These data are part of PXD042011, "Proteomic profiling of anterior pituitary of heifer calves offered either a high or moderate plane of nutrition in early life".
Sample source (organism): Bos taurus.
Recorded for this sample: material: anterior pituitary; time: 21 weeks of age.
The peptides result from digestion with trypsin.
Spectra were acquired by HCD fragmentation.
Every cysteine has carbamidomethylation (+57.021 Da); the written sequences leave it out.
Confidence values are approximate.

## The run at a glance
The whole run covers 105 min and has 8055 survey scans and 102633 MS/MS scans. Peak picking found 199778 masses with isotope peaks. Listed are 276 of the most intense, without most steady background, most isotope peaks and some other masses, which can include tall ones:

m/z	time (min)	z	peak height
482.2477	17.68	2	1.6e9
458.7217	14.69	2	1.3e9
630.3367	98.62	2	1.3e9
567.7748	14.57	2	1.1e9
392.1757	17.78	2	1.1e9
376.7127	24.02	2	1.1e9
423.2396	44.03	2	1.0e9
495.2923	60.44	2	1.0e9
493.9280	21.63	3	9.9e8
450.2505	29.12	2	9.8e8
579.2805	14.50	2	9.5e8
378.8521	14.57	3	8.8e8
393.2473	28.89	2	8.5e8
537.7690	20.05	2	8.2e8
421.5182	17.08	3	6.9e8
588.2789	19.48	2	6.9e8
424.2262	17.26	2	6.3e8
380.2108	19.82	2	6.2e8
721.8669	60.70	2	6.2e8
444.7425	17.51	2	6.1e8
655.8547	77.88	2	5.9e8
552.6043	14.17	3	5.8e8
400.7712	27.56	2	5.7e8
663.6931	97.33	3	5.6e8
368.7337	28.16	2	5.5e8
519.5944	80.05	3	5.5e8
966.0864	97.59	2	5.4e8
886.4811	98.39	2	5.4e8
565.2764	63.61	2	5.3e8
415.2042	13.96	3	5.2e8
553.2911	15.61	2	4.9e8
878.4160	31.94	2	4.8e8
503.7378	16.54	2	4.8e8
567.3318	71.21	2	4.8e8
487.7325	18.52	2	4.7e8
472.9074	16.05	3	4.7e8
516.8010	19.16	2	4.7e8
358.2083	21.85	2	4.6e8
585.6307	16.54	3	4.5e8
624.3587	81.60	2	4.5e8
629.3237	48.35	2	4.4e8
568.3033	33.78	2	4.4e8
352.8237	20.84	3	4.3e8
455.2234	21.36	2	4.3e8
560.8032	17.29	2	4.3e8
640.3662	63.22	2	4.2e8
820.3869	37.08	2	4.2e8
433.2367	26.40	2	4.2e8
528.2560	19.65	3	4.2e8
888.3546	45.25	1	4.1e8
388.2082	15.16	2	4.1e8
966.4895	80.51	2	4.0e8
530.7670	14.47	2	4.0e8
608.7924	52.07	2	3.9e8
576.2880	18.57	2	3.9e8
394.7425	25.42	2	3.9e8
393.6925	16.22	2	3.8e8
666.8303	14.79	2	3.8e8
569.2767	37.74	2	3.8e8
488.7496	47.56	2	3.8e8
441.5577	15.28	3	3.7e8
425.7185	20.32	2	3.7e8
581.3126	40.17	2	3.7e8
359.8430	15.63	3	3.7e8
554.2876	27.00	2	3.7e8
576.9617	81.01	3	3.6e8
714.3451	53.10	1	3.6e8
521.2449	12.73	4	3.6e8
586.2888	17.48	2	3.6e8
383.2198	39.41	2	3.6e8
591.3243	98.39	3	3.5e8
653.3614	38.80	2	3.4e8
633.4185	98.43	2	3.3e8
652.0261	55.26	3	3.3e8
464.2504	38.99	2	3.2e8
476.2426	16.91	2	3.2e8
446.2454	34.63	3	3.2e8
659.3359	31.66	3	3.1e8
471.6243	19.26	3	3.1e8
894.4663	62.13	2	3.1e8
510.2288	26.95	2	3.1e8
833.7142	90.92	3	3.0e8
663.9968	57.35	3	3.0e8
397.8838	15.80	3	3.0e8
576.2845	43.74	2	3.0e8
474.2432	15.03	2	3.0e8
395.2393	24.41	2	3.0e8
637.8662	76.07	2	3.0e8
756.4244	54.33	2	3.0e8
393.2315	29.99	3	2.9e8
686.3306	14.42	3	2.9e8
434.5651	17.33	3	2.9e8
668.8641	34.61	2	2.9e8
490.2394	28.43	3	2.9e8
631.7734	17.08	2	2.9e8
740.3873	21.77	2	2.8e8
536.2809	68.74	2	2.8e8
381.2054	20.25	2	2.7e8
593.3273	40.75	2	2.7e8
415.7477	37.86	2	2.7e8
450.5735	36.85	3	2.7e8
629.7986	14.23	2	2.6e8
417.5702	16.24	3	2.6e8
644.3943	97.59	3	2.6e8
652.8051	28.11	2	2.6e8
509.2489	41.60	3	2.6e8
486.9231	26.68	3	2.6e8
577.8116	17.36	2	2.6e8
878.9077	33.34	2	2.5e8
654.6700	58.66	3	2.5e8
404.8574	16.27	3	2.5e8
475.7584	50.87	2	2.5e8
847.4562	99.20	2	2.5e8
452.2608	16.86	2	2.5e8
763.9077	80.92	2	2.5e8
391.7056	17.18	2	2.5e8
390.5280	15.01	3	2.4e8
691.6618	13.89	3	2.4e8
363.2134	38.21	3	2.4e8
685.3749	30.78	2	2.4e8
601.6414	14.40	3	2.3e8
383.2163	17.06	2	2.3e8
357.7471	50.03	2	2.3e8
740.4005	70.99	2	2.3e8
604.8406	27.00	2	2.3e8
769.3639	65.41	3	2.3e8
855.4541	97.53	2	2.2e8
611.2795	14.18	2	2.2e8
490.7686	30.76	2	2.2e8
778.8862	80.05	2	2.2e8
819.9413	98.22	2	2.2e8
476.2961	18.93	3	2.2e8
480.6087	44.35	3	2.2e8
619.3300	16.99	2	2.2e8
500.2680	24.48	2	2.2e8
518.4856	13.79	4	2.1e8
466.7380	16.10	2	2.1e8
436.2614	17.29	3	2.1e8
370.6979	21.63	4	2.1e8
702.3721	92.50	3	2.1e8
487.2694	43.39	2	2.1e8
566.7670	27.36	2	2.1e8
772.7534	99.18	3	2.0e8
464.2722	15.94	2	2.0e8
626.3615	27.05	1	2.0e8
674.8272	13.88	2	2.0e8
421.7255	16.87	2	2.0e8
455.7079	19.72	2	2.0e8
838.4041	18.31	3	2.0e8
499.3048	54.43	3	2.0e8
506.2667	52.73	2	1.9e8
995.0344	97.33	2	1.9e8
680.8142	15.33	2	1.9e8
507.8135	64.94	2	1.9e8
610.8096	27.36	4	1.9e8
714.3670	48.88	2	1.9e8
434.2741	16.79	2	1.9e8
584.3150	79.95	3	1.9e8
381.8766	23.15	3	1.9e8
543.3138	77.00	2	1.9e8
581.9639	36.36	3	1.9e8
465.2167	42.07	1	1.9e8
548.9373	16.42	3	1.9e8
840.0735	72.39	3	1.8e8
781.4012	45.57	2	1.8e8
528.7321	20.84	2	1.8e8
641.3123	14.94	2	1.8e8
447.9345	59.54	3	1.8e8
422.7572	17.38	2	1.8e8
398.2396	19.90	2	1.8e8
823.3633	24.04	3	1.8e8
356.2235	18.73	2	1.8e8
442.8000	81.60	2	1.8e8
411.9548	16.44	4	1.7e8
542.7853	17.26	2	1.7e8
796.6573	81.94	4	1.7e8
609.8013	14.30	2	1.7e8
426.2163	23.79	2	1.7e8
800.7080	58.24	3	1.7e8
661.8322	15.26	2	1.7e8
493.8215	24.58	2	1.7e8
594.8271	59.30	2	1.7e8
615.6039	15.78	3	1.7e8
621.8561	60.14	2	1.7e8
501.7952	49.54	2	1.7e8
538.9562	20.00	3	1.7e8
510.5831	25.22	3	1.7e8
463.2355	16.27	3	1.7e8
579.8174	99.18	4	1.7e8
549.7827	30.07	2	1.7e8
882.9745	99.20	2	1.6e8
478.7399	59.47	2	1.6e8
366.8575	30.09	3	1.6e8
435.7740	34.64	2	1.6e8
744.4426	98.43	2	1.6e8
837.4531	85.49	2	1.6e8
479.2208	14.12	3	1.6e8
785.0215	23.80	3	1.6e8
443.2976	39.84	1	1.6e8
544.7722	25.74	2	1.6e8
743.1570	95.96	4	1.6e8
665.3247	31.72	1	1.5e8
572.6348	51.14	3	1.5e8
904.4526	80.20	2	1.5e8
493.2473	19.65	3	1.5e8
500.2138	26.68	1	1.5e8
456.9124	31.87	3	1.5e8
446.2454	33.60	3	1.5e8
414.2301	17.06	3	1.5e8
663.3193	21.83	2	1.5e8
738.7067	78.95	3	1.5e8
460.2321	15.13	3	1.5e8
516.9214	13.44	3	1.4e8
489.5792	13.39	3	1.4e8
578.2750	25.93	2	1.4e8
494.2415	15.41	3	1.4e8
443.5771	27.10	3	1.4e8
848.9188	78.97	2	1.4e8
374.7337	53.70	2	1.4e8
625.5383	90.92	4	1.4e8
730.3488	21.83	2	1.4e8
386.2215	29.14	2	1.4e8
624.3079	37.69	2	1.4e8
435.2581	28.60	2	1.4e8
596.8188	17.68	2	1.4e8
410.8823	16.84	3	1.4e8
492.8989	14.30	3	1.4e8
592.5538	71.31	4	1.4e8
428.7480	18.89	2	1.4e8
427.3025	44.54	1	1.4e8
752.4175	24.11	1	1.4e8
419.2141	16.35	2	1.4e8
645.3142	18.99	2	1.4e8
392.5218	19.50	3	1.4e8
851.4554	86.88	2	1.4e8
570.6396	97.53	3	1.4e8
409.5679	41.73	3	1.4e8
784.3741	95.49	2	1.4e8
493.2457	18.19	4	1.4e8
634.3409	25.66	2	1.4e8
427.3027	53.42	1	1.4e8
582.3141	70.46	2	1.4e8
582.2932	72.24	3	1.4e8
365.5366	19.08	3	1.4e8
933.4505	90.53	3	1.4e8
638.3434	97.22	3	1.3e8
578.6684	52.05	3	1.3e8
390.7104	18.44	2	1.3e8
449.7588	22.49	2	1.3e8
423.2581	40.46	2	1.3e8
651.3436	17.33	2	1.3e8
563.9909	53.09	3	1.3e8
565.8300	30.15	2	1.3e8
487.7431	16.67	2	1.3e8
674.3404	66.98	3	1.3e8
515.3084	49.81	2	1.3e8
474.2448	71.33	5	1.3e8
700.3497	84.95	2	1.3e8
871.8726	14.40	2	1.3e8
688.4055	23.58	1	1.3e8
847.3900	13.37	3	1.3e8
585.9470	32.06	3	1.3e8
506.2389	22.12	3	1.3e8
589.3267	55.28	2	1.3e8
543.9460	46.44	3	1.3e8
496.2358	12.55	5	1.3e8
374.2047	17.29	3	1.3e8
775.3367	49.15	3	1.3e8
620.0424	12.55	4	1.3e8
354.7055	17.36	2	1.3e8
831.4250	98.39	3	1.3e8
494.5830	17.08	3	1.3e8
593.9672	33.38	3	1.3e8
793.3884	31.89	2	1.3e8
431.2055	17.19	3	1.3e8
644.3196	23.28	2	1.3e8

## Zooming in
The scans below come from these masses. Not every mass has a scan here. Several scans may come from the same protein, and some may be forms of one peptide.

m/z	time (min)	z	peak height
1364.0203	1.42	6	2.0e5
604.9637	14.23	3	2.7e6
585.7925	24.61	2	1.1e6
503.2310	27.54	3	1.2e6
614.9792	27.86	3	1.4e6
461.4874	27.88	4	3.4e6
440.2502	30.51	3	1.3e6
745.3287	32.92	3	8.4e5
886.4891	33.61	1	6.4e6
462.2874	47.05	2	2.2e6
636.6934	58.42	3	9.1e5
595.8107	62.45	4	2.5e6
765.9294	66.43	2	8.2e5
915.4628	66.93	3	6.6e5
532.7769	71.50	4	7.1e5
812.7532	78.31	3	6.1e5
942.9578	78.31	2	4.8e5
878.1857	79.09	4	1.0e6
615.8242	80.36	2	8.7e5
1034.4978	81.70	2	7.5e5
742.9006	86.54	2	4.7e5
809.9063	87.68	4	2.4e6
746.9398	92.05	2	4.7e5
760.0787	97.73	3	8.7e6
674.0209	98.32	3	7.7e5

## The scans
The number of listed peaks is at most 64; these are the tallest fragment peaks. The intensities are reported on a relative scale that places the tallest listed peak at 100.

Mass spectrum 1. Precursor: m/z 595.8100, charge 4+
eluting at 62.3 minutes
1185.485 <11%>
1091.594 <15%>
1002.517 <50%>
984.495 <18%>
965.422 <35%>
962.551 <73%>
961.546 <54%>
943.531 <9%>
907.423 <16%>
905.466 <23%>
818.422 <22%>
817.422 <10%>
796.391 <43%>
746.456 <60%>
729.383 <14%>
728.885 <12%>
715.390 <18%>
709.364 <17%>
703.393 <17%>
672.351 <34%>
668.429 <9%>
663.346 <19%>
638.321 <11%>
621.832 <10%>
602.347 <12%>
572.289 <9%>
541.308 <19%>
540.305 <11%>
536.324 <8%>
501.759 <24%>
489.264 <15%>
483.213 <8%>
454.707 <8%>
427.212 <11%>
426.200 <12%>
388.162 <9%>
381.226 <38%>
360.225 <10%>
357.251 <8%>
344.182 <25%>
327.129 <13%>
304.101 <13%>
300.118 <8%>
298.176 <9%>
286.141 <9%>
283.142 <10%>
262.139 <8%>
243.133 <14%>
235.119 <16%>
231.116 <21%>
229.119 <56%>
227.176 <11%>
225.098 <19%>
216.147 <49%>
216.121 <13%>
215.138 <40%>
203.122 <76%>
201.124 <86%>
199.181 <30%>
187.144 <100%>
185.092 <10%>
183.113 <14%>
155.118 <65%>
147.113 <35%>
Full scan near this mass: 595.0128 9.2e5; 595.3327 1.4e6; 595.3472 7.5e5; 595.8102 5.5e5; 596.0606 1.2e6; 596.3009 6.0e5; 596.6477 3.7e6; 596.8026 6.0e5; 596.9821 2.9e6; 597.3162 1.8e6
Best hit: RLGVDLDRWMTIQSAEQPHK (fairly confident, 90%)
From: NADH dehydrogenase [ubiquinone] iron-sulfur protein 5 (NDUFS5, Q02379)
Matched peaks: 147.113 y1+ +K, 381.226 y3+ +PH, 638.321 y5+ +EQ, 709.364 y6+ +A, 796.391 y7+ +S, 541.308 b5+, 621.832 b10++, 672.351 b11++ +T, 728.885 b12++ +I, 907.423 y8-NH3+, 663.346 b11-H2O++, 729.383 b12++ isotope
Another precursor seems to contribute: TITLEVEPSDTIENVK [z=3] - 215.138 b2+, 360.225 y3+, 489.264 y4+, 602.347 y5+, 818.422 y7+, 1002.517 y9+

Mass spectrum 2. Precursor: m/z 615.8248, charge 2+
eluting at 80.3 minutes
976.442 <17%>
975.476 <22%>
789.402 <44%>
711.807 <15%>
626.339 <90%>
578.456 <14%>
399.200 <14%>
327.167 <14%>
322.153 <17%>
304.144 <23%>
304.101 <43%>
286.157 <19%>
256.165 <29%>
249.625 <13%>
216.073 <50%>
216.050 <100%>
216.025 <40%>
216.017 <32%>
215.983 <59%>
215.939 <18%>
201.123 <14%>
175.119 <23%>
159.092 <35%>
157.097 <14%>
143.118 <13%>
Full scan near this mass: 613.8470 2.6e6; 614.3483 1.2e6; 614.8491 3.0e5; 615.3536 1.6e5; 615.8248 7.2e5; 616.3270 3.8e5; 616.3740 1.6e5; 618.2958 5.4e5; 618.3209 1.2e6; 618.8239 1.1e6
Best hit: GVVWYPPWAR (confident, 99%)
From: Armadillo repeat-containing X-linked protein 3 (ARMCX3, E1BE36)
Matched peaks: 175.119 y1+ +R, 626.339 y5+, 789.402 y6+ +Y, 975.476 y7+ +W, 157.097 b2+ +GV, 256.165 b3+ +V, 159.092 imm(W)

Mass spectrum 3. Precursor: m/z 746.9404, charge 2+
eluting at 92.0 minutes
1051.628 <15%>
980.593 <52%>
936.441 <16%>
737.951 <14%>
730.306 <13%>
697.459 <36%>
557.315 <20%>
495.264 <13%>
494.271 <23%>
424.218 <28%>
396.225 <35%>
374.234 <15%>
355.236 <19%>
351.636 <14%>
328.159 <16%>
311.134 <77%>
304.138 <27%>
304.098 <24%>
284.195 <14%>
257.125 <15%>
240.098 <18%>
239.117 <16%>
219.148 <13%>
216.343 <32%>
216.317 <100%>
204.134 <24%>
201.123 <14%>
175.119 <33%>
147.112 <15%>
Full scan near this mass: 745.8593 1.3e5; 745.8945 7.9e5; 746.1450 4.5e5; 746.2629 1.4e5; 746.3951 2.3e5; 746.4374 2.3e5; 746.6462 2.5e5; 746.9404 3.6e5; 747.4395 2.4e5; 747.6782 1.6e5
Best hit: QQALAPWPIIGLGK with an M+1 precursor (confident, 99%)
From: Transmembrane protein 245 (TMEM245, E1BD52)
Matched peaks: 147.112 y1+ +K, 204.134 y2+ +G, 697.459 y7+, 980.593 y9+ +PW, 1051.628 y10+ +A, 257.125 b2+ +QQ, 328.159 b3+ +A, 239.117 b2-H2O+, 240.098 b2-NH3+, 311.134 b3-NH3+, 424.218 b4-NH3+, 494.271 b5-H2O+, 284.195 internal-IIG

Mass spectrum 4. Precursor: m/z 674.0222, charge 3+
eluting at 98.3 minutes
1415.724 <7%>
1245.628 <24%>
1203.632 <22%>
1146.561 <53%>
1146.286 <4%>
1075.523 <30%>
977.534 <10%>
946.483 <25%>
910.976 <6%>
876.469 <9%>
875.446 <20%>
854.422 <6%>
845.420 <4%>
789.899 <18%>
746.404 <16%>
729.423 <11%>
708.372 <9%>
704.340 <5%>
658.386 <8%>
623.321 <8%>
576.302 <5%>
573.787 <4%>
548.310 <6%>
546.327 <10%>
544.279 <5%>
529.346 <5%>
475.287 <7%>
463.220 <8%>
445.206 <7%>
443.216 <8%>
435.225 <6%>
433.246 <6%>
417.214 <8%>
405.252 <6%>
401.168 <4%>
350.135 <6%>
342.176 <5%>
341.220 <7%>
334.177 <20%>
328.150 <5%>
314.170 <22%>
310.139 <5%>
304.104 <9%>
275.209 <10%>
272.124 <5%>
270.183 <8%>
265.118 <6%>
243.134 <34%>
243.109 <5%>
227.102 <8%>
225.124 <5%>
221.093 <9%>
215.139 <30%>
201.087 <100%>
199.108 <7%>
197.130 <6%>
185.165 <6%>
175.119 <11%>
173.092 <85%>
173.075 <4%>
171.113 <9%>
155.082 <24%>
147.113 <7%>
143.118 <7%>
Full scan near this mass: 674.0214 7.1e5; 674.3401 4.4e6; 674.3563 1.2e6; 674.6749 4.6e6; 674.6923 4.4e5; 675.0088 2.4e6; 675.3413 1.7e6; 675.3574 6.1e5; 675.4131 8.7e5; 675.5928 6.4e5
Best hit: NQVSQFLPETFAEQLIR (fairly confident, 90%)
From: Deoxynucleoside triphosphate triphosphohydrolase SAMHD1 (SAMHD1, Q0VCA5)
Matched peaks: 175.119 y1+ +R, 529.346 y4+ +QLI, 658.386 y5+ +E, 729.423 y6+ +A, 977.534 y8+ +TF, 1203.632 y10+ +PE, 243.109 b2+ +NQ, 342.176 b3+ +V, 704.340 b6+ +SQF
Another precursor seems to contribute: AELEYGLVAEAEAEAAEKK [z=3] - 147.113 y1+, 201.087 b2+, 275.209 y2+, 314.170 b3+, 475.287 y4+, 746.404 y7+, 875.446 b8+, 946.483 b9+, 1075.523 b10+, 1146.561 b11+, 1245.628 y12+, 1415.724 y14+

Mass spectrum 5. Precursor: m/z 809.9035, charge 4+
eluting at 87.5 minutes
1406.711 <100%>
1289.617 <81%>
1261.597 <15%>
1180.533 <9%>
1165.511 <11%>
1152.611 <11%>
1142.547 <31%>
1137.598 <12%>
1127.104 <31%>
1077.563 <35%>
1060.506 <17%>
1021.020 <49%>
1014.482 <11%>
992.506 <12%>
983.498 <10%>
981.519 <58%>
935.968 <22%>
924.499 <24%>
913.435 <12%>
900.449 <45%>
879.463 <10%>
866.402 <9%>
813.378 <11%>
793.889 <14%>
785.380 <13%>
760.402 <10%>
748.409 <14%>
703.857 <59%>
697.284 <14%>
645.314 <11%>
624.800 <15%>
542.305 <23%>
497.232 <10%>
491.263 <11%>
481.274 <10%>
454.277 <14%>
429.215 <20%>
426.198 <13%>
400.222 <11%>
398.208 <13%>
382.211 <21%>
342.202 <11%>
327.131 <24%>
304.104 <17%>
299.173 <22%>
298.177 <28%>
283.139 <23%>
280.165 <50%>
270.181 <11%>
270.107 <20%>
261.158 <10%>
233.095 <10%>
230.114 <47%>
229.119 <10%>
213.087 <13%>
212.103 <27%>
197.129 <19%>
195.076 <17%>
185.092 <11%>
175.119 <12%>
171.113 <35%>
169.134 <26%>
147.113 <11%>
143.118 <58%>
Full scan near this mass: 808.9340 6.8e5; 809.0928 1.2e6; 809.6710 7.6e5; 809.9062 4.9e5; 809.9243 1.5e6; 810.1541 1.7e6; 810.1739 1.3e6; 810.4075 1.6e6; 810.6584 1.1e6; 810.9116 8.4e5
Best hit: TQGEDVRVEGAFPVTMLPGDGVGPELMHAVK (fairly confident, 90%)
From: Isocitrate dehydrogenase [NAD] subunit beta, mitochondrial (IDH3B, O77784)
Matched peaks: 147.113 y1+ +K, 454.277 y4+ +HAV, 924.499 y8+, 981.519 y9+ +G, 491.263 y9++, 1137.598 y11+ +GV, 1406.711 y14+ +PGD, 703.857 y14++, 760.402 y15++ +L, 230.114 b2+ +TQ, 1014.482 b9+, 1142.547 b11+ +GA, 1289.617 b12+ +F, 645.314 b12++, 793.889 b15++ +PVT, 212.103 b2-H2O+, 213.087 b2-NH3+, 270.107 b3-NH3+, 785.380 b15-NH3++, 1261.597 b25-NH3++, 169.134 internal-PV-CO, 197.129 internal-PV, 229.119 internal-VE, 233.095 internal-TM, 280.165 internal-PVT-H2O, 298.177 internal-PVT, 327.131 internal-PGDG, 426.198 internal-PGDGV, 429.215 internal-PVTM, 542.305 internal-PVTML
Another precursor seems to contribute: GIQTSDPNAVVIGLAPEHFHYQILNQAFR [z=4] - 171.113 b2+, 175.119 y1+, 299.173 b3+, 400.222 b4+, 748.409 y6+, 813.378 b8+, 1152.611 y9+

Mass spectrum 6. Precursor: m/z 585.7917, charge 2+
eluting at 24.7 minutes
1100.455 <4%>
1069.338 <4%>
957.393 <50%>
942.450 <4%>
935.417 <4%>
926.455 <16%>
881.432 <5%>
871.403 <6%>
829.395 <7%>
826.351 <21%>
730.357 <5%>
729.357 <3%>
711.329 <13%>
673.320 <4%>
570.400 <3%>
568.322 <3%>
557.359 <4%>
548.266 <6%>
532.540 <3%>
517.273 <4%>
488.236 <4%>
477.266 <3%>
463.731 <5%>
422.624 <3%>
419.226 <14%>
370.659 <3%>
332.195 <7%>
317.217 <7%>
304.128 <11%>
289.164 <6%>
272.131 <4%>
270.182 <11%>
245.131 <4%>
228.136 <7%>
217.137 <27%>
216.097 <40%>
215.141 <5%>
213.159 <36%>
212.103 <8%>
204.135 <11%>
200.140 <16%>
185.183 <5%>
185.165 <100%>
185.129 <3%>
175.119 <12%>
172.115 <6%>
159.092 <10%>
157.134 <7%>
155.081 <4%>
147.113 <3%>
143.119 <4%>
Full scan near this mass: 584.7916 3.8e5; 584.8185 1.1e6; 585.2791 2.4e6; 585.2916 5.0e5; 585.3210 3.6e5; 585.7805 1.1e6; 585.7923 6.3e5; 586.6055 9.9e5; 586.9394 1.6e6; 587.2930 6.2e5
Best hit: MIPNLCTHGK (fairly confident, 90%)
From: Fibrillin-1 (FBN1, P98133)
Matched peaks: 147.113 y1+ +K, 204.135 y2+ +G, 829.395 y7+, 926.455 y8+ +P, 463.731 y8++, 245.131 b2+ +MI, 711.329 b6-H2O+, 217.137 a2+

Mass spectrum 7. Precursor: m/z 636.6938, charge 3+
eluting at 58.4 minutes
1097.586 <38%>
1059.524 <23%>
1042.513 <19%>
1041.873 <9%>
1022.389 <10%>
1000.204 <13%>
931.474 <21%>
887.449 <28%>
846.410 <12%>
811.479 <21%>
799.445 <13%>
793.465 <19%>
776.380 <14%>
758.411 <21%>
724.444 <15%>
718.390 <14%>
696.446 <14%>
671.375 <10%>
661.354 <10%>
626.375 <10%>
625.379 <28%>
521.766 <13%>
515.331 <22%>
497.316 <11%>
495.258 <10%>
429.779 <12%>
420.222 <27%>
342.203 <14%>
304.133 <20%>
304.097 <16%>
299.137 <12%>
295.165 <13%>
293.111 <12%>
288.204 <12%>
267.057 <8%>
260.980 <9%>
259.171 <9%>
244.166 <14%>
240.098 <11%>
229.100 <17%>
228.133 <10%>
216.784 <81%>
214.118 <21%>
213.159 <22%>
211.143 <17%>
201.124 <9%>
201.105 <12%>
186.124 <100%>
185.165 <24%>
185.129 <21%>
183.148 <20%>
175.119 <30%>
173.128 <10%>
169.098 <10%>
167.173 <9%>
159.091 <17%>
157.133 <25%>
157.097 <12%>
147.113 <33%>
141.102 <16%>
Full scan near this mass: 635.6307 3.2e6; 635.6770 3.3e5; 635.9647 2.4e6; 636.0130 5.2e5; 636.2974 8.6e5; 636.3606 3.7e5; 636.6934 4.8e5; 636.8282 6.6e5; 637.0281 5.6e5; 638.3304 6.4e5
Best hit: LRNLQVSPLENENLIR (confident, 99%)
From: Tyrosine-protein phosphatase non-receptor type (PTPN6, A0A3Q1M739)
Matched peaks: 175.119 y1+ +R, 288.204 y2+ +I, 515.331 y4+ +NL, 758.411 y6+ +NE, 887.449 y7+ +E, 1097.586 y9+ +PL, 497.316 b4+, 625.379 b5+ +Q, 724.444 b6+ +V, 811.479 b7+ +S, 793.465 b7-H2O+, 696.446 a6+

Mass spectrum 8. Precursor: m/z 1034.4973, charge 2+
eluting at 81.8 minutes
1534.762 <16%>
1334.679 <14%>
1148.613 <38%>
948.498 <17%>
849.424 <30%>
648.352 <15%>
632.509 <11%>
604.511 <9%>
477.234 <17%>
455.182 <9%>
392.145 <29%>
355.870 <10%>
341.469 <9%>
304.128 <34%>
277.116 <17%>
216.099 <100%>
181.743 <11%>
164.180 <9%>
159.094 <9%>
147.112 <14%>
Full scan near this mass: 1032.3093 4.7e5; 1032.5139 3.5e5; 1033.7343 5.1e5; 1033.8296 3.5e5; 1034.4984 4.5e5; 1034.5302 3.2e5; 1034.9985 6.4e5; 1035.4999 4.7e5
Best hit: FEDIDNWISVNSATSEIK (fairly confident, 90%)
From: Desmoglein 2 (DSG2, A0AAA9RYG1)
Matched peaks: 147.112 y1+ +K, 648.352 y6+, 849.424 y8+ +NS, 948.498 y9+ +V, 1148.613 y11+ +IS, 1334.679 y12+ +W, 277.116 b2+ +FE, 392.145 b3+ +D, 159.094 imm(W)

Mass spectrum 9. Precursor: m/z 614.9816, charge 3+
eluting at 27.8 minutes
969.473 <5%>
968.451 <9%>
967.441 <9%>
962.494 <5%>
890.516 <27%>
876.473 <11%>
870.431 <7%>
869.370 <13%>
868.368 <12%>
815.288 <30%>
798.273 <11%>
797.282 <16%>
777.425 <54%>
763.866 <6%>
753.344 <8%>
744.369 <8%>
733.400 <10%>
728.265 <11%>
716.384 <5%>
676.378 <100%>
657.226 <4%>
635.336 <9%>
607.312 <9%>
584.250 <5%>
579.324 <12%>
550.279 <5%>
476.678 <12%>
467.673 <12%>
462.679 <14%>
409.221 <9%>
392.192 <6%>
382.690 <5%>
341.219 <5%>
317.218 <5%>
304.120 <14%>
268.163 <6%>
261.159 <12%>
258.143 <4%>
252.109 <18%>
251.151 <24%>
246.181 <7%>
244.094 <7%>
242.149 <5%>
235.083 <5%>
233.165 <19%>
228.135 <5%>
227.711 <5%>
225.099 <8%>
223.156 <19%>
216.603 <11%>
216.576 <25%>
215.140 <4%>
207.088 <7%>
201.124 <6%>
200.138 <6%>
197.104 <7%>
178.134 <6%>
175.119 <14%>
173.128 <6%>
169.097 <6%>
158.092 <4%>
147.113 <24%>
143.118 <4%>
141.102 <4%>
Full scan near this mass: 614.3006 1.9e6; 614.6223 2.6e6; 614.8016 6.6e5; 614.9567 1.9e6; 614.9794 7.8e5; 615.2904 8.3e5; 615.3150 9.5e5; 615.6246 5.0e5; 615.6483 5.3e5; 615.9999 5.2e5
Best hit: HLNLEHHSNMIAEAVK (confident, 99%)
From: Isocitrate dehydrogenase [NAD] subunit beta, mitochondrial (IDH3B, O77784)
Matched peaks: 147.113 y1+ +K, 246.181 y2+ +V, 317.218 y3+ +A, 962.494 y9+, 550.279 y10++ +H, 251.151 b2+ +HL, 607.312 b5+ +NLE, 744.369 b6+ +H, 968.451 b8+ +HS, 763.866 b13++, 223.156 a2+, 716.384 a6+
Another precursor seems to contribute: HNNCMASHLTPAVYAR [z=3] - 175.119 y1+, 252.109 b2+, 409.221 y3+, 579.324 y5+, 657.226 b5+, 676.378 y6+, 777.425 y7+, 815.288 b7+

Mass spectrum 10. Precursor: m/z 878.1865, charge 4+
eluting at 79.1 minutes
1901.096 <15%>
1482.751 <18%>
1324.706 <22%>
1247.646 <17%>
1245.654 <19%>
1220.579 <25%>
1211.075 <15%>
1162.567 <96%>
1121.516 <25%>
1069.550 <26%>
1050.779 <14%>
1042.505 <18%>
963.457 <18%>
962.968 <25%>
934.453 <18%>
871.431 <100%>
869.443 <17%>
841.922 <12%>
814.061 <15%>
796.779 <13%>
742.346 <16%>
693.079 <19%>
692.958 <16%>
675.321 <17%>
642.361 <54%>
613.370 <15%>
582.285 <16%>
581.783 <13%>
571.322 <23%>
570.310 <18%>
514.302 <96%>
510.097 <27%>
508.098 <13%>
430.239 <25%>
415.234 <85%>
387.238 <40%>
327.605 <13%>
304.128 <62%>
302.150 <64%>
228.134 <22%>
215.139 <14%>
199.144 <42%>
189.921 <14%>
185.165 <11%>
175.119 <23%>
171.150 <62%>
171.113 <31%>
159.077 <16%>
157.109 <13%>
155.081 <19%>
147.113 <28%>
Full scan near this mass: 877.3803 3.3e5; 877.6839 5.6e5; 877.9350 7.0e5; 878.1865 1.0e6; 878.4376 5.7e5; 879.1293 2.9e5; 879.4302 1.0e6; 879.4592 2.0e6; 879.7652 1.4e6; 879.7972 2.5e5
Best hit: VVPGFIVQGGDPTGTGTGGESIYGVPFKDEFHSR with an M+2 precursor (fairly confident, 90%)
From: Spliceosome-associated protein CWC27 homolog (CWC27, Q17QX9)
Matched peaks: 175.119 y1+ +R, 675.321 y5+, 1162.567 y9+, 581.783 y9++, 934.453 y16++, 962.968 y17++ +G, 199.144 b2+ +VV, 613.370 b6+, 1069.550 b11+, 1324.706 b14+ +PTG, 1482.751 b16+ +TG, 157.109 y1-H2O+, 1211.075 y23-H2O++, 171.150 a2+, 302.150 internal-PGF, 415.234 internal-PGFI, 514.302 internal-PGFIV, 642.361 internal-PGFIVQ, 582.285 y9++ isotope

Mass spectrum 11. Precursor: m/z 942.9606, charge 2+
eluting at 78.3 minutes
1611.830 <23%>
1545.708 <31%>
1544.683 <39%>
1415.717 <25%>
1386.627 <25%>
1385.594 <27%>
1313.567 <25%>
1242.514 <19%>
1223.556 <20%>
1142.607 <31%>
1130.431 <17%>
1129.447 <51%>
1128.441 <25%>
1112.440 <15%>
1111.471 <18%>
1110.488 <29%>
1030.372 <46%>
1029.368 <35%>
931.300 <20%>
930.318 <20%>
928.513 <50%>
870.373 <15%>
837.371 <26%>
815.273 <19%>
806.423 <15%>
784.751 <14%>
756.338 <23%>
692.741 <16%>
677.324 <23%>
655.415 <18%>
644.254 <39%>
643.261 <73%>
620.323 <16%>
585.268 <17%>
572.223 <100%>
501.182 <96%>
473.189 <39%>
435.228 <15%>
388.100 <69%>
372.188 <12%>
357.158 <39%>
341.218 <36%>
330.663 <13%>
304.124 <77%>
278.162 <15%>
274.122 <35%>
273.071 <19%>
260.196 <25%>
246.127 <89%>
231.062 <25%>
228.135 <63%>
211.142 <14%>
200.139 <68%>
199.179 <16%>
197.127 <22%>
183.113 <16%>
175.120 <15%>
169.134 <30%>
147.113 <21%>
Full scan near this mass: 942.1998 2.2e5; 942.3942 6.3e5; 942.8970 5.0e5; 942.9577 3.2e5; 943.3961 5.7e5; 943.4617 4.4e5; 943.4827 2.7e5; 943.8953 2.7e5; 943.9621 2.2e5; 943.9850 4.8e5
Best hit: NLIGTYLCICGPGYQR (confident, 99%)
From: Fibrillin-1 (FBN1, P98133)
Matched peaks: 175.120 y1+ +R, 620.323 y5+, 677.324 y6+ +G, 837.371 y7+ +C, 1110.488 y9+ +CI, 1223.556 y10+ +L, 1386.627 y11+ +Y, 1544.683 y13+ +GT, 228.135 b2+ +NL, 341.218 b3+ +I, 200.139 a2+

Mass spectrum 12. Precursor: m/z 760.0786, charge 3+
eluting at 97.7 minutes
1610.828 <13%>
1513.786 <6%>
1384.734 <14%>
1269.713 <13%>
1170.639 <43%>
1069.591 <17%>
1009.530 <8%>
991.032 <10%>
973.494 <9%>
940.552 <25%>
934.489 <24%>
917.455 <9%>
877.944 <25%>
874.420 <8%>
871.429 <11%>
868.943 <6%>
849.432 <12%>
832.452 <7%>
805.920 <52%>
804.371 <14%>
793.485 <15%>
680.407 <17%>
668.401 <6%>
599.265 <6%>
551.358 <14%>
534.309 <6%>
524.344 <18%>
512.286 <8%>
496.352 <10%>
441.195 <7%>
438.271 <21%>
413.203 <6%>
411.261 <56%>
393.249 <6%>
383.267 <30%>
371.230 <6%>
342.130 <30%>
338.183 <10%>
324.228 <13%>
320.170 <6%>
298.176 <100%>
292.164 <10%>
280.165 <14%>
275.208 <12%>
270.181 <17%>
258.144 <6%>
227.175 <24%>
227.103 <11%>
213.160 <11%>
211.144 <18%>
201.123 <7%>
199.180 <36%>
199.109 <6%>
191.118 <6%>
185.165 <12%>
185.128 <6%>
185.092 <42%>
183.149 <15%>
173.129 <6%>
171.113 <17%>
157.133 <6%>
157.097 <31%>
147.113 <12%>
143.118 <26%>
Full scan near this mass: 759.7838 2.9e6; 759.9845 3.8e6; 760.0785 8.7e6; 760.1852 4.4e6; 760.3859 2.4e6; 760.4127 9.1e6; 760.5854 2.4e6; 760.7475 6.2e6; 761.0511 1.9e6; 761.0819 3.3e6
Best hit: SPIILGSPEDVTEFLEIYKK (confident, 99%)
From: Fructose-1,6-bisphosphatase 1 (FBP1, Q3SZB7)
Matched peaks: 147.113 y1+ +K, 275.208 y2+ +K, 438.271 y3+ +Y, 551.358 y4+ +I, 680.407 y5+ +E, 793.485 y6+ +L, 940.552 y7+ +F, 1069.591 y8+ +E, 1170.639 y9+ +T, 1269.713 y10+ +V, 1384.734 y11+ +D, 1513.786 y12+ +E, 1610.828 y13+ +P, 805.920 y13++, 849.432 y14++ +S, 877.944 y15++ +G, 934.489 y16++ +L, 991.032 y17++ +I, 185.092 b2+ +SP, 298.176 b3+ +I, 411.261 b4+ +I, 524.344 b5+ +L, 668.401 b7+ +GS, 1009.530 b10+ +PED, 868.943 y15-H2O++, 280.165 b3-H2O+, 393.249 b4-H2O+, 157.097 a2+, 270.181 a3+, 383.267 a4+, 496.352 a5+, 143.118 internal-LG-CO, 171.113 internal-LG, 173.129 internal-VT-CO, 183.149 internal-PI-CO, 199.109 internal-PE-CO, 199.180 internal-II-CO, 201.123 internal-VT, 211.144 internal-PI, 227.103 internal-PE, 227.175 internal-II, 258.144 internal-LGS, 292.164 internal-YK, 324.228 internal-PII, 342.130 internal-PED, 371.230 internal-ILGS, 441.195 internal-PEDV
Another precursor seems to contribute: RFFPYYVYNIIGGLDEEGK [z=3] - 804.371 y8+, 874.420 b6+, 917.455 y9+, 973.494 b7+

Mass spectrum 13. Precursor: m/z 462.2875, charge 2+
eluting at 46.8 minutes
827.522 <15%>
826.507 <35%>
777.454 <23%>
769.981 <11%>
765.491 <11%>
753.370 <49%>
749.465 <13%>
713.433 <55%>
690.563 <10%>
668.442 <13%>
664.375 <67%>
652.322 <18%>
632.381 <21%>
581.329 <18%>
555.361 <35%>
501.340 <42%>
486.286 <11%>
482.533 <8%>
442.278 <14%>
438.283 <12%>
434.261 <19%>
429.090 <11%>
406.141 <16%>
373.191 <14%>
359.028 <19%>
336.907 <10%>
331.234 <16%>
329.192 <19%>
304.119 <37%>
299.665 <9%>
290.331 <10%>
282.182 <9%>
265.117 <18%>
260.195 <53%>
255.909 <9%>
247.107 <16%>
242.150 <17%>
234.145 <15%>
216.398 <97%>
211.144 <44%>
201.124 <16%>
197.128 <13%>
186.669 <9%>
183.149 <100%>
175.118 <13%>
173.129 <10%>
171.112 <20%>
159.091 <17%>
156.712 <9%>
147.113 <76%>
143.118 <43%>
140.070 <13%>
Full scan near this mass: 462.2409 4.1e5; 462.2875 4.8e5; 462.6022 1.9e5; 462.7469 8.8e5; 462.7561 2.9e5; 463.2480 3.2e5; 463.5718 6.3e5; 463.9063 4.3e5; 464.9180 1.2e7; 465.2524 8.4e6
Best hit: PLARPEIK (confident, 98%)
From: Deoxynucleoside triphosphate triphosphohydrolase SAMHD1 (SAMHD1, Q0VCA5)
Matched peaks: 147.113 y1+ +K, 260.195 y2+ +I, 486.286 y4+ +PE, 713.433 y6+ +AR, 826.507 y7+ +L, 211.144 b2+ +PL, 282.182 b3+ +A, 438.283 b4+ +R, 664.375 b6+ +PE, 777.454 b7+ +I, 183.149 a2+, 749.465 a7+

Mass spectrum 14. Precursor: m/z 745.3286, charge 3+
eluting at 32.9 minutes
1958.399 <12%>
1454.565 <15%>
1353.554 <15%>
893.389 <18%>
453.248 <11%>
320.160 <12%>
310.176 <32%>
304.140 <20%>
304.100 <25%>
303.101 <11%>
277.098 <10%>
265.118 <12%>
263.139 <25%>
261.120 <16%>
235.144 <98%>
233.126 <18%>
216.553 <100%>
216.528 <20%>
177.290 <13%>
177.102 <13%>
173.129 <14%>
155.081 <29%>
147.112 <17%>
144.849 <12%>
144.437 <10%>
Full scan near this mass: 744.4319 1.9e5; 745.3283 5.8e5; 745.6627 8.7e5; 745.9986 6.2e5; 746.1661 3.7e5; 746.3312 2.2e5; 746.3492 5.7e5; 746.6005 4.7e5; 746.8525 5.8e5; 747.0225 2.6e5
Best hit: VYGPYTVTNCGEHDTTEYK (fairly confident, 90%)
From: Tyrosine-protein phosphatase non-receptor type (PTPN6, A0A3Q1M739)
Matched peaks: 147.112 y1+ +K, 310.176 y2+ +Y, 893.389 y7+, 263.139 b2+ +VY, 320.160 b3+ +G, 235.144 a2+, 155.081 internal-GP, 233.126 internal-PY-CO, 261.120 internal-PY, 265.118 internal-YT

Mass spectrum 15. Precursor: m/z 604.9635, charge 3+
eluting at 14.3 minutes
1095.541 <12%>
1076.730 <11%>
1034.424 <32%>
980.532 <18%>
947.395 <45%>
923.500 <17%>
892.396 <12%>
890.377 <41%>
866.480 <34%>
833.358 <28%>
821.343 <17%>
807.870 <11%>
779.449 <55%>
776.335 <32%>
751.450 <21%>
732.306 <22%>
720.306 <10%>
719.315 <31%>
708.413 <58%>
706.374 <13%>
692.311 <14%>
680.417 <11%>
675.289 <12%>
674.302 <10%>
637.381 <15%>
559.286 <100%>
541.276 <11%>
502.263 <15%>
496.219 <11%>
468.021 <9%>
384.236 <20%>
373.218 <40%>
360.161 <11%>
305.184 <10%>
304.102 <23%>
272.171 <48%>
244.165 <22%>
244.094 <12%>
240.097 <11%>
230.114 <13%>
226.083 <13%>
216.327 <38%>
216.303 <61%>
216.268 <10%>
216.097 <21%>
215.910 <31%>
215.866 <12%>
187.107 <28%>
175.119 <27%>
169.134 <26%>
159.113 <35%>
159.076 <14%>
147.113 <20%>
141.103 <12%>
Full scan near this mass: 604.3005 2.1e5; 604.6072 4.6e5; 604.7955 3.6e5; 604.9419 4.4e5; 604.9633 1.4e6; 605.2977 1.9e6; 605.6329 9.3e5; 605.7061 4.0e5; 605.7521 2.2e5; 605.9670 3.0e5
Best hit: VQRPVGAASGGGGCGETPR (confident, 99%)
From: Transmembrane protein 245 (TMEM245, E1BD52)
Matched peaks: 175.119 y1+ +R, 272.171 y2+ +P, 373.218 y3+ +T, 502.263 y4+ +E, 559.286 y5+ +G, 719.315 y6+ +C, 360.161 y6++, 776.335 y7+ +G, 833.358 y8+ +G, 890.377 y9+ +G, 947.395 y10+ +G, 1034.424 y11+ +S, 384.236 b3+ +VQR, 637.381 b6+ +PVG, 708.413 b7+ +A, 779.449 b8+ +A, 866.480 b9+ +S, 923.500 b10+ +G, 980.532 b11+ +G, 541.276 y5-H2O+, 680.417 a7+, 159.076 internal-AS, 216.097 internal-ASG, 230.114 internal-AAS

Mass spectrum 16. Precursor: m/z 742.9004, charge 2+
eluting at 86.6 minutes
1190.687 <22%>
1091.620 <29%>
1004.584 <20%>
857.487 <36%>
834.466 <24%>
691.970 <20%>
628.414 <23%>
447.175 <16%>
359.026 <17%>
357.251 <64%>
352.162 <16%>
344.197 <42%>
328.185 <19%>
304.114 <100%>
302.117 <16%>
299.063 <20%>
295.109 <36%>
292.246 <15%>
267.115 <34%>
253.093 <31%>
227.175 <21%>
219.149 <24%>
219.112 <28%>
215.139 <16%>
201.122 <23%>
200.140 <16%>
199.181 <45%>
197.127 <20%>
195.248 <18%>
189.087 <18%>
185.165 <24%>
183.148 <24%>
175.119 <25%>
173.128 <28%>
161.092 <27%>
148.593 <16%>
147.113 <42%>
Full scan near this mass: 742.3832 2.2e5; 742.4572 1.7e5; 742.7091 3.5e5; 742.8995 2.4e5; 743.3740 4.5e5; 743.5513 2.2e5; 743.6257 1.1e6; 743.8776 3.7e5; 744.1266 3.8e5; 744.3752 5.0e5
Best hit: YMVSGINVYGILR (fairly confident, 90%)
From: GPI-anchor transamidase component GPAA1 (GPAA1, A0A3Q1LJR3)
Matched peaks: 175.119 y1+ +R, 1004.584 y9+, 1091.620 y10+ +S, 1190.687 y11+ +V, 295.109 b2+ +YM, 267.115 a2+

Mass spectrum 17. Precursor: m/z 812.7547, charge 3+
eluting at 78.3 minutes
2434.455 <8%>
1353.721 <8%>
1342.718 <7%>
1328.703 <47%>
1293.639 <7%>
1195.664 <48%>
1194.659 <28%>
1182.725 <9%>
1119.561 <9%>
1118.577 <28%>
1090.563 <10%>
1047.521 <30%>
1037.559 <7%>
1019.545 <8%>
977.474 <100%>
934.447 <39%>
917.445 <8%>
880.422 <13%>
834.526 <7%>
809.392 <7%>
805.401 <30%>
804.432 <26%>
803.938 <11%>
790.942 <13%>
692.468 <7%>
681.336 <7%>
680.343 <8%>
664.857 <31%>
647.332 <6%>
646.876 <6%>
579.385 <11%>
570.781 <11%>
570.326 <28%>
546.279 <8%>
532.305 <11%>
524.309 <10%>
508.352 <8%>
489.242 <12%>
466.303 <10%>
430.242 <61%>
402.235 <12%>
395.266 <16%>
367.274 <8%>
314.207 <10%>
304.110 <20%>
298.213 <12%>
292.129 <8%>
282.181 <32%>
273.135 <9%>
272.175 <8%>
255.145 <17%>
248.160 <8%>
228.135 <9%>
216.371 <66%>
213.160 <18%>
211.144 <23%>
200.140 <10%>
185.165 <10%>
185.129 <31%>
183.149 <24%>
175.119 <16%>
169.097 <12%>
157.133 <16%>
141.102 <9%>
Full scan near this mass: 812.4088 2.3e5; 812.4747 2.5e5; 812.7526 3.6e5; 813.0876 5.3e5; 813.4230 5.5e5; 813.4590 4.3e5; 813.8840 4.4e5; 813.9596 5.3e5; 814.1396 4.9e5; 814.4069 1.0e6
Best hit: VLTPASALQSSYQIPAETSVMSR (fairly confident, 90%)
From: Desmoglein 2 (DSG2, A0AAA9RYG1)
Matched peaks: 175.119 y1+ +R, 680.343 y6+, 809.392 y7+ +E, 880.422 y8+ +A, 977.474 y9+ +P, 489.242 y9++, 1090.563 y10+ +I, 213.160 b2+ +VL, 314.207 b3+ +T, 1037.559 b11-H2O+, 1328.703 b13-H2O+, 185.165 a2+, 282.181 internal-IPA

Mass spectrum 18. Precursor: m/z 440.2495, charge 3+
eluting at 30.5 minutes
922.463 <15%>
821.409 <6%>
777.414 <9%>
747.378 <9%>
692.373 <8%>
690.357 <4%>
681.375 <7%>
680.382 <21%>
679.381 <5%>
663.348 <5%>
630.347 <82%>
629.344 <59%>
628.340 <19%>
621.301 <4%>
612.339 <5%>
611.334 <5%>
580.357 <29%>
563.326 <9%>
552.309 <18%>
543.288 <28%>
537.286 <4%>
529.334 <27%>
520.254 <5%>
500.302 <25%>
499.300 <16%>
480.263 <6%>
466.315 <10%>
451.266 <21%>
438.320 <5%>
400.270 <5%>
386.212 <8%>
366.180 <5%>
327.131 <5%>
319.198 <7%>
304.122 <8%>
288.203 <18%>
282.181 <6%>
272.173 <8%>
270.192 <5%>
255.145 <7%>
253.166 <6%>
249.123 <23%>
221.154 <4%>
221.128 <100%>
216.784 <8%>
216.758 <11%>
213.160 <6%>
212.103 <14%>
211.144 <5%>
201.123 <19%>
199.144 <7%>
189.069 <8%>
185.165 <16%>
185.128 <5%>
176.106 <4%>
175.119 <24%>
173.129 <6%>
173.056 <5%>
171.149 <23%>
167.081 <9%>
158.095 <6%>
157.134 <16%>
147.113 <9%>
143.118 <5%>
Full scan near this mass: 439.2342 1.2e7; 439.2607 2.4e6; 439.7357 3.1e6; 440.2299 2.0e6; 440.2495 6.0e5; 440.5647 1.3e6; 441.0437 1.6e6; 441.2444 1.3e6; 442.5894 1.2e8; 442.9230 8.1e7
Best hit: IVAITEEYPRK (fairly confident, 90%)
From: Desmoglein 2 (DSG2, A0AAA9RYG1)
Matched peaks: 147.113 y1+ +K, 400.270 y3+ +PR, 563.326 y4+ +Y, 692.373 y5+ +E, 821.409 y6+ +E, 922.463 y7+ +T, 213.160 b2+ +IV, 185.165 a2+

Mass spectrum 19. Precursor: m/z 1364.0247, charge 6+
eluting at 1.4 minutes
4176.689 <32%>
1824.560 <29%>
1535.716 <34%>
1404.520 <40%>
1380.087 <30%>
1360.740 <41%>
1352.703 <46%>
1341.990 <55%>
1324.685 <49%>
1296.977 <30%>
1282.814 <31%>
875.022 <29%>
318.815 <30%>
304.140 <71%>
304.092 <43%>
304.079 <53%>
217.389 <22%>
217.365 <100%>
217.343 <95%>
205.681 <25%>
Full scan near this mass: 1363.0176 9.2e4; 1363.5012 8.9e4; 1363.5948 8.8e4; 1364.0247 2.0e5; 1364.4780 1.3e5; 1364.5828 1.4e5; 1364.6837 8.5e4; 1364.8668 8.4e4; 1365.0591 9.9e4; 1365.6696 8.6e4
Best hit: no peptide assigned

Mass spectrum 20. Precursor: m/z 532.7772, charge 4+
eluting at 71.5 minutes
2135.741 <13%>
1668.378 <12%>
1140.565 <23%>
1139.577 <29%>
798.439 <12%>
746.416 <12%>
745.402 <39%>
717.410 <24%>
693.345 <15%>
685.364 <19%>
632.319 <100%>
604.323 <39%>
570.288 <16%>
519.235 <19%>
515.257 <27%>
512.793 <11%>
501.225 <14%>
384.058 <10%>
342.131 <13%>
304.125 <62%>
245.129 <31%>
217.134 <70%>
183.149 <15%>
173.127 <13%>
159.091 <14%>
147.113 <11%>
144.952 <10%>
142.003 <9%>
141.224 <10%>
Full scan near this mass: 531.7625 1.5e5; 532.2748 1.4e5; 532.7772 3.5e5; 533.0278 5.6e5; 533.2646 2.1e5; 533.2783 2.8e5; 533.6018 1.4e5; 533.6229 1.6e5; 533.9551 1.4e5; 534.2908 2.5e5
Best hit: RMSGSLLPFPEDLGISSHGK (fairly confident, 90%)
From: Deoxynucleoside triphosphate triphosphohydrolase SAMHD1 (SAMHD1, Q0VCA5)
Matched peaks: 147.113 y1+ +K, 515.257 y5+, 685.364 y7+ +GI, 1139.577 y11+, 570.288 y11++, 519.235 b5+, 632.319 b6+ +L, 745.402 b7+ +L, 501.225 b5-H2O+, 604.323 a6+, 717.410 a7+, 217.134 internal-PF-CO, 245.129 internal-PF, 342.131 internal-PED

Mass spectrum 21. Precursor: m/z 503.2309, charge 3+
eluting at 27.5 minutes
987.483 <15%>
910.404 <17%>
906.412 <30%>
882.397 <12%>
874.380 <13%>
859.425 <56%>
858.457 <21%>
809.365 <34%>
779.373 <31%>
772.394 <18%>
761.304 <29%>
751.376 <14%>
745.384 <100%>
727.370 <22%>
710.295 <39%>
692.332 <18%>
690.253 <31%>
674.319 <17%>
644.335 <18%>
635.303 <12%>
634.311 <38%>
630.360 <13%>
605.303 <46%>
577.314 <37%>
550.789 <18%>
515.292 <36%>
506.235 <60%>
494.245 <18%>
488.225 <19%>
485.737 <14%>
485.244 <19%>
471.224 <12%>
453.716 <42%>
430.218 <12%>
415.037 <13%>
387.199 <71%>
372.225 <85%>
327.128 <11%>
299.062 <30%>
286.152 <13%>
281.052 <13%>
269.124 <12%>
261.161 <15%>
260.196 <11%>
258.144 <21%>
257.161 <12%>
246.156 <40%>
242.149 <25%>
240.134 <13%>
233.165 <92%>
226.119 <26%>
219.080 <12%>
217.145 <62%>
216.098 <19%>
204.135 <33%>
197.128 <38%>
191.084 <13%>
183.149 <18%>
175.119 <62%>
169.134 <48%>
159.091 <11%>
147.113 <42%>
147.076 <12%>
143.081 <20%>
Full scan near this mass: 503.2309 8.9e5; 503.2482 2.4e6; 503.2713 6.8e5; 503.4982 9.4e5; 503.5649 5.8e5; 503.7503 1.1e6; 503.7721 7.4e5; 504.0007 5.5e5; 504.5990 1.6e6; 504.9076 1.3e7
Best hit: KSDEDDALMMPQK (fairly confident, 90%)
From: CD82 antigen (CD82, A0AAA9RU66)
Matched peaks: 147.113 y1+ +K, 372.225 y3+ +PQ, 634.311 y5+ +MM, 690.253 b6+, 761.304 b7+ +A, 874.380 b8+ +L, 257.161 y2-H2O+, 258.144 y2-NH3+
Another precursor seems to contribute: ERYGVSSMIQSQEKPDR [z=4] - 175.119 y1+, 286.152 b2+, 387.199 y3+, 506.235 b4+, 515.292 y4+, 605.303 b5+, 644.335 y5+, 772.394 y6+, 779.373 b7+, 859.425 y7+, 987.483 y8+

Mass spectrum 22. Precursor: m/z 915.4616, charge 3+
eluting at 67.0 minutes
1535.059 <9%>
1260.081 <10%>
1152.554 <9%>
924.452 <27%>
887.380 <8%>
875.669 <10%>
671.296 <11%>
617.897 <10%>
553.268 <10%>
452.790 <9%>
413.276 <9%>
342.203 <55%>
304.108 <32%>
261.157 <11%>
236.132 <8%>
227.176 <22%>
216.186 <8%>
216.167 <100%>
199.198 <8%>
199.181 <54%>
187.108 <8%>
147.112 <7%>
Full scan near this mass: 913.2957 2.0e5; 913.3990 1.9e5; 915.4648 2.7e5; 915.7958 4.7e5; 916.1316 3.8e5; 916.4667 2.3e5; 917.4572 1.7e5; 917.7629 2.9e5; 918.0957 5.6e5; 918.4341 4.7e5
Best hit: ILDVNDNIPVVDRNVYEGSIEENK (fairly confident, 90%)
From: Desmoglein 2 (DSG2, A0AAA9RYG1)
Matched peaks: 147.112 y1+ +K, 261.157 y2+ +N, 924.452 y16++, 1152.554 y20++, 227.176 b2+ +IL, 342.203 b3+ +D, 199.181 a2+

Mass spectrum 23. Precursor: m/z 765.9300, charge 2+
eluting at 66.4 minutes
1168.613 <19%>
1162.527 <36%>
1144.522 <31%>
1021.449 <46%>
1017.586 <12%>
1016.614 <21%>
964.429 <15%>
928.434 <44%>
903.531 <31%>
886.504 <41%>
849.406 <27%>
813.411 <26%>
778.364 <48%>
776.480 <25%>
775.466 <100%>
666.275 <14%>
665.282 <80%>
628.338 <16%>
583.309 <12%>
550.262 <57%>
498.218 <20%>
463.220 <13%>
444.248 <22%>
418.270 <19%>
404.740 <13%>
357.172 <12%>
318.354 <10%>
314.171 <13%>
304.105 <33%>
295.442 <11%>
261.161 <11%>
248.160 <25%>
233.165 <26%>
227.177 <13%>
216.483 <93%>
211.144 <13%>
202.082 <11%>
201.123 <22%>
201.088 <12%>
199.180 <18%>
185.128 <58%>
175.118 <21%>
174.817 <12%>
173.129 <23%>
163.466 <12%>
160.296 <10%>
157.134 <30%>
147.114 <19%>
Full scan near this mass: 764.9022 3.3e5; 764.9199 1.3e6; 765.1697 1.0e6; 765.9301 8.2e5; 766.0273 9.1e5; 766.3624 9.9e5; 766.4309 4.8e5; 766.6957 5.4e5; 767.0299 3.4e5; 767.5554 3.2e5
Best hit: LAESNIQPIFAVTK (confident, 99%)
From: Integrin beta-2 (ITGB2, P32592)
Matched peaks: 147.114 y1+ +K, 248.160 y2+ +T, 418.270 y4+ +AV, 775.466 y7+ +PIF, 903.531 y8+ +Q, 1016.614 y9+ +I, 185.128 b2+ +LA, 314.171 b3+ +E, 628.338 b6+ +SNI, 886.504 y8-NH3+, 498.218 b5-NH3+, 157.134 a2+

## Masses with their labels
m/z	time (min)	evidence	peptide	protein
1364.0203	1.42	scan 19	unknown	-
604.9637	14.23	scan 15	VQRPVGAASGGGGCGETPR	TMEM245
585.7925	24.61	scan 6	MIPNLCTHGK	FBN1
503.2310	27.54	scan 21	KSDEDDALMMPQK	CD82
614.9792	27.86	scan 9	HLNLEHHSNMIAEAVK	IDH3B
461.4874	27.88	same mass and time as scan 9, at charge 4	HLNLEHHSNMIAEAVK	IDH3B
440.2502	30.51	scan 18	IVAITEEYPRK	DSG2
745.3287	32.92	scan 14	VYGPYTVTNCGEHDTTEYK	PTPN6
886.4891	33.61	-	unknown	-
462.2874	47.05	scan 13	PLARPEIK	SAMHD1
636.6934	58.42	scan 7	LRNLQVSPLENENLIR	PTPN6
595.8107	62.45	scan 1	RLGVDLDRWMTIQSAEQPHK	NDUFS5
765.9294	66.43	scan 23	LAESNIQPIFAVTK	ITGB2
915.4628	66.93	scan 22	ILDVNDNIPVVDRNVYEGSIEENK	DSG2
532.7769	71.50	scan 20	RMSGSLLPFPEDLGISSHGK	SAMHD1
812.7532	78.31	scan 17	VLTPASALQSSYQIPAETSVMSR	DSG2
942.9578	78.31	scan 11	NLIGTYLCICGPGYQR	FBN1
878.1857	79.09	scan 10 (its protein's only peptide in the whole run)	VVPGFIVQGGDPTGTGTGGESIYGVPFKDEFHSR with an M+2 precursor	CWC27 (rests on one peptide)
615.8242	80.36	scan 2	GVVWYPPWAR	ARMCX3
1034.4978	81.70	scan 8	FEDIDNWISVNSATSEIK	DSG2
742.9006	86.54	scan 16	YMVSGINVYGILR	GPAA1
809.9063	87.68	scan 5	TQGEDVRVEGAFPVTMLPGDGVGPELMHAVK	IDH3B
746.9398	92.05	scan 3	QQALAPWPIIGLGK with an M+1 precursor	TMEM245
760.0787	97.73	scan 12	SPIILGSPEDVTEFLEIYKK	FBP1
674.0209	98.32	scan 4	NQVSQFLPETFAEQLIR	SAMHD1

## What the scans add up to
- Scans 3 and 15: 2 peptides of Transmembrane protein 245 (TMEM245, E1BD52). These scans cover residues 23-41 and 419-432 of its 868 residues.
- Scans 4, 13 and 20: 3 peptides of Deoxynucleoside triphosphate triphosphohydrolase SAMHD1 (SAMHD1, Q0VCA5). These scans cover residues 72-91, 211-218 and 524-540 of its 589 residues.
- Scans 5 and 9: 2 peptides of Isocitrate dehydrogenase [NAD] subunit beta, mitochondrial (IDH3B, O77784). These scans cover residues 38-68 and 335-350 of its 385 residues.
- Scans 6 and 11: 2 peptides of Fibrillin-1 (FBN1, P98133). These scans cover residues 1034-1043 and 2267-2282 of its 2871 residues.
- Scans 7 and 14: 2 peptides of Tyrosine-protein phosphatase non-receptor type (PTPN6, A0A3Q1M739). These scans cover residues 380-414 of its 600 residues.
- Scans 8, 17, 18 and 22: 4 peptides of Desmoglein 2 (DSG2, A0AAA9RYG1). These scans cover residues 343-366, 512-529, 550-560 and 1201-1223 of its 1269 residues.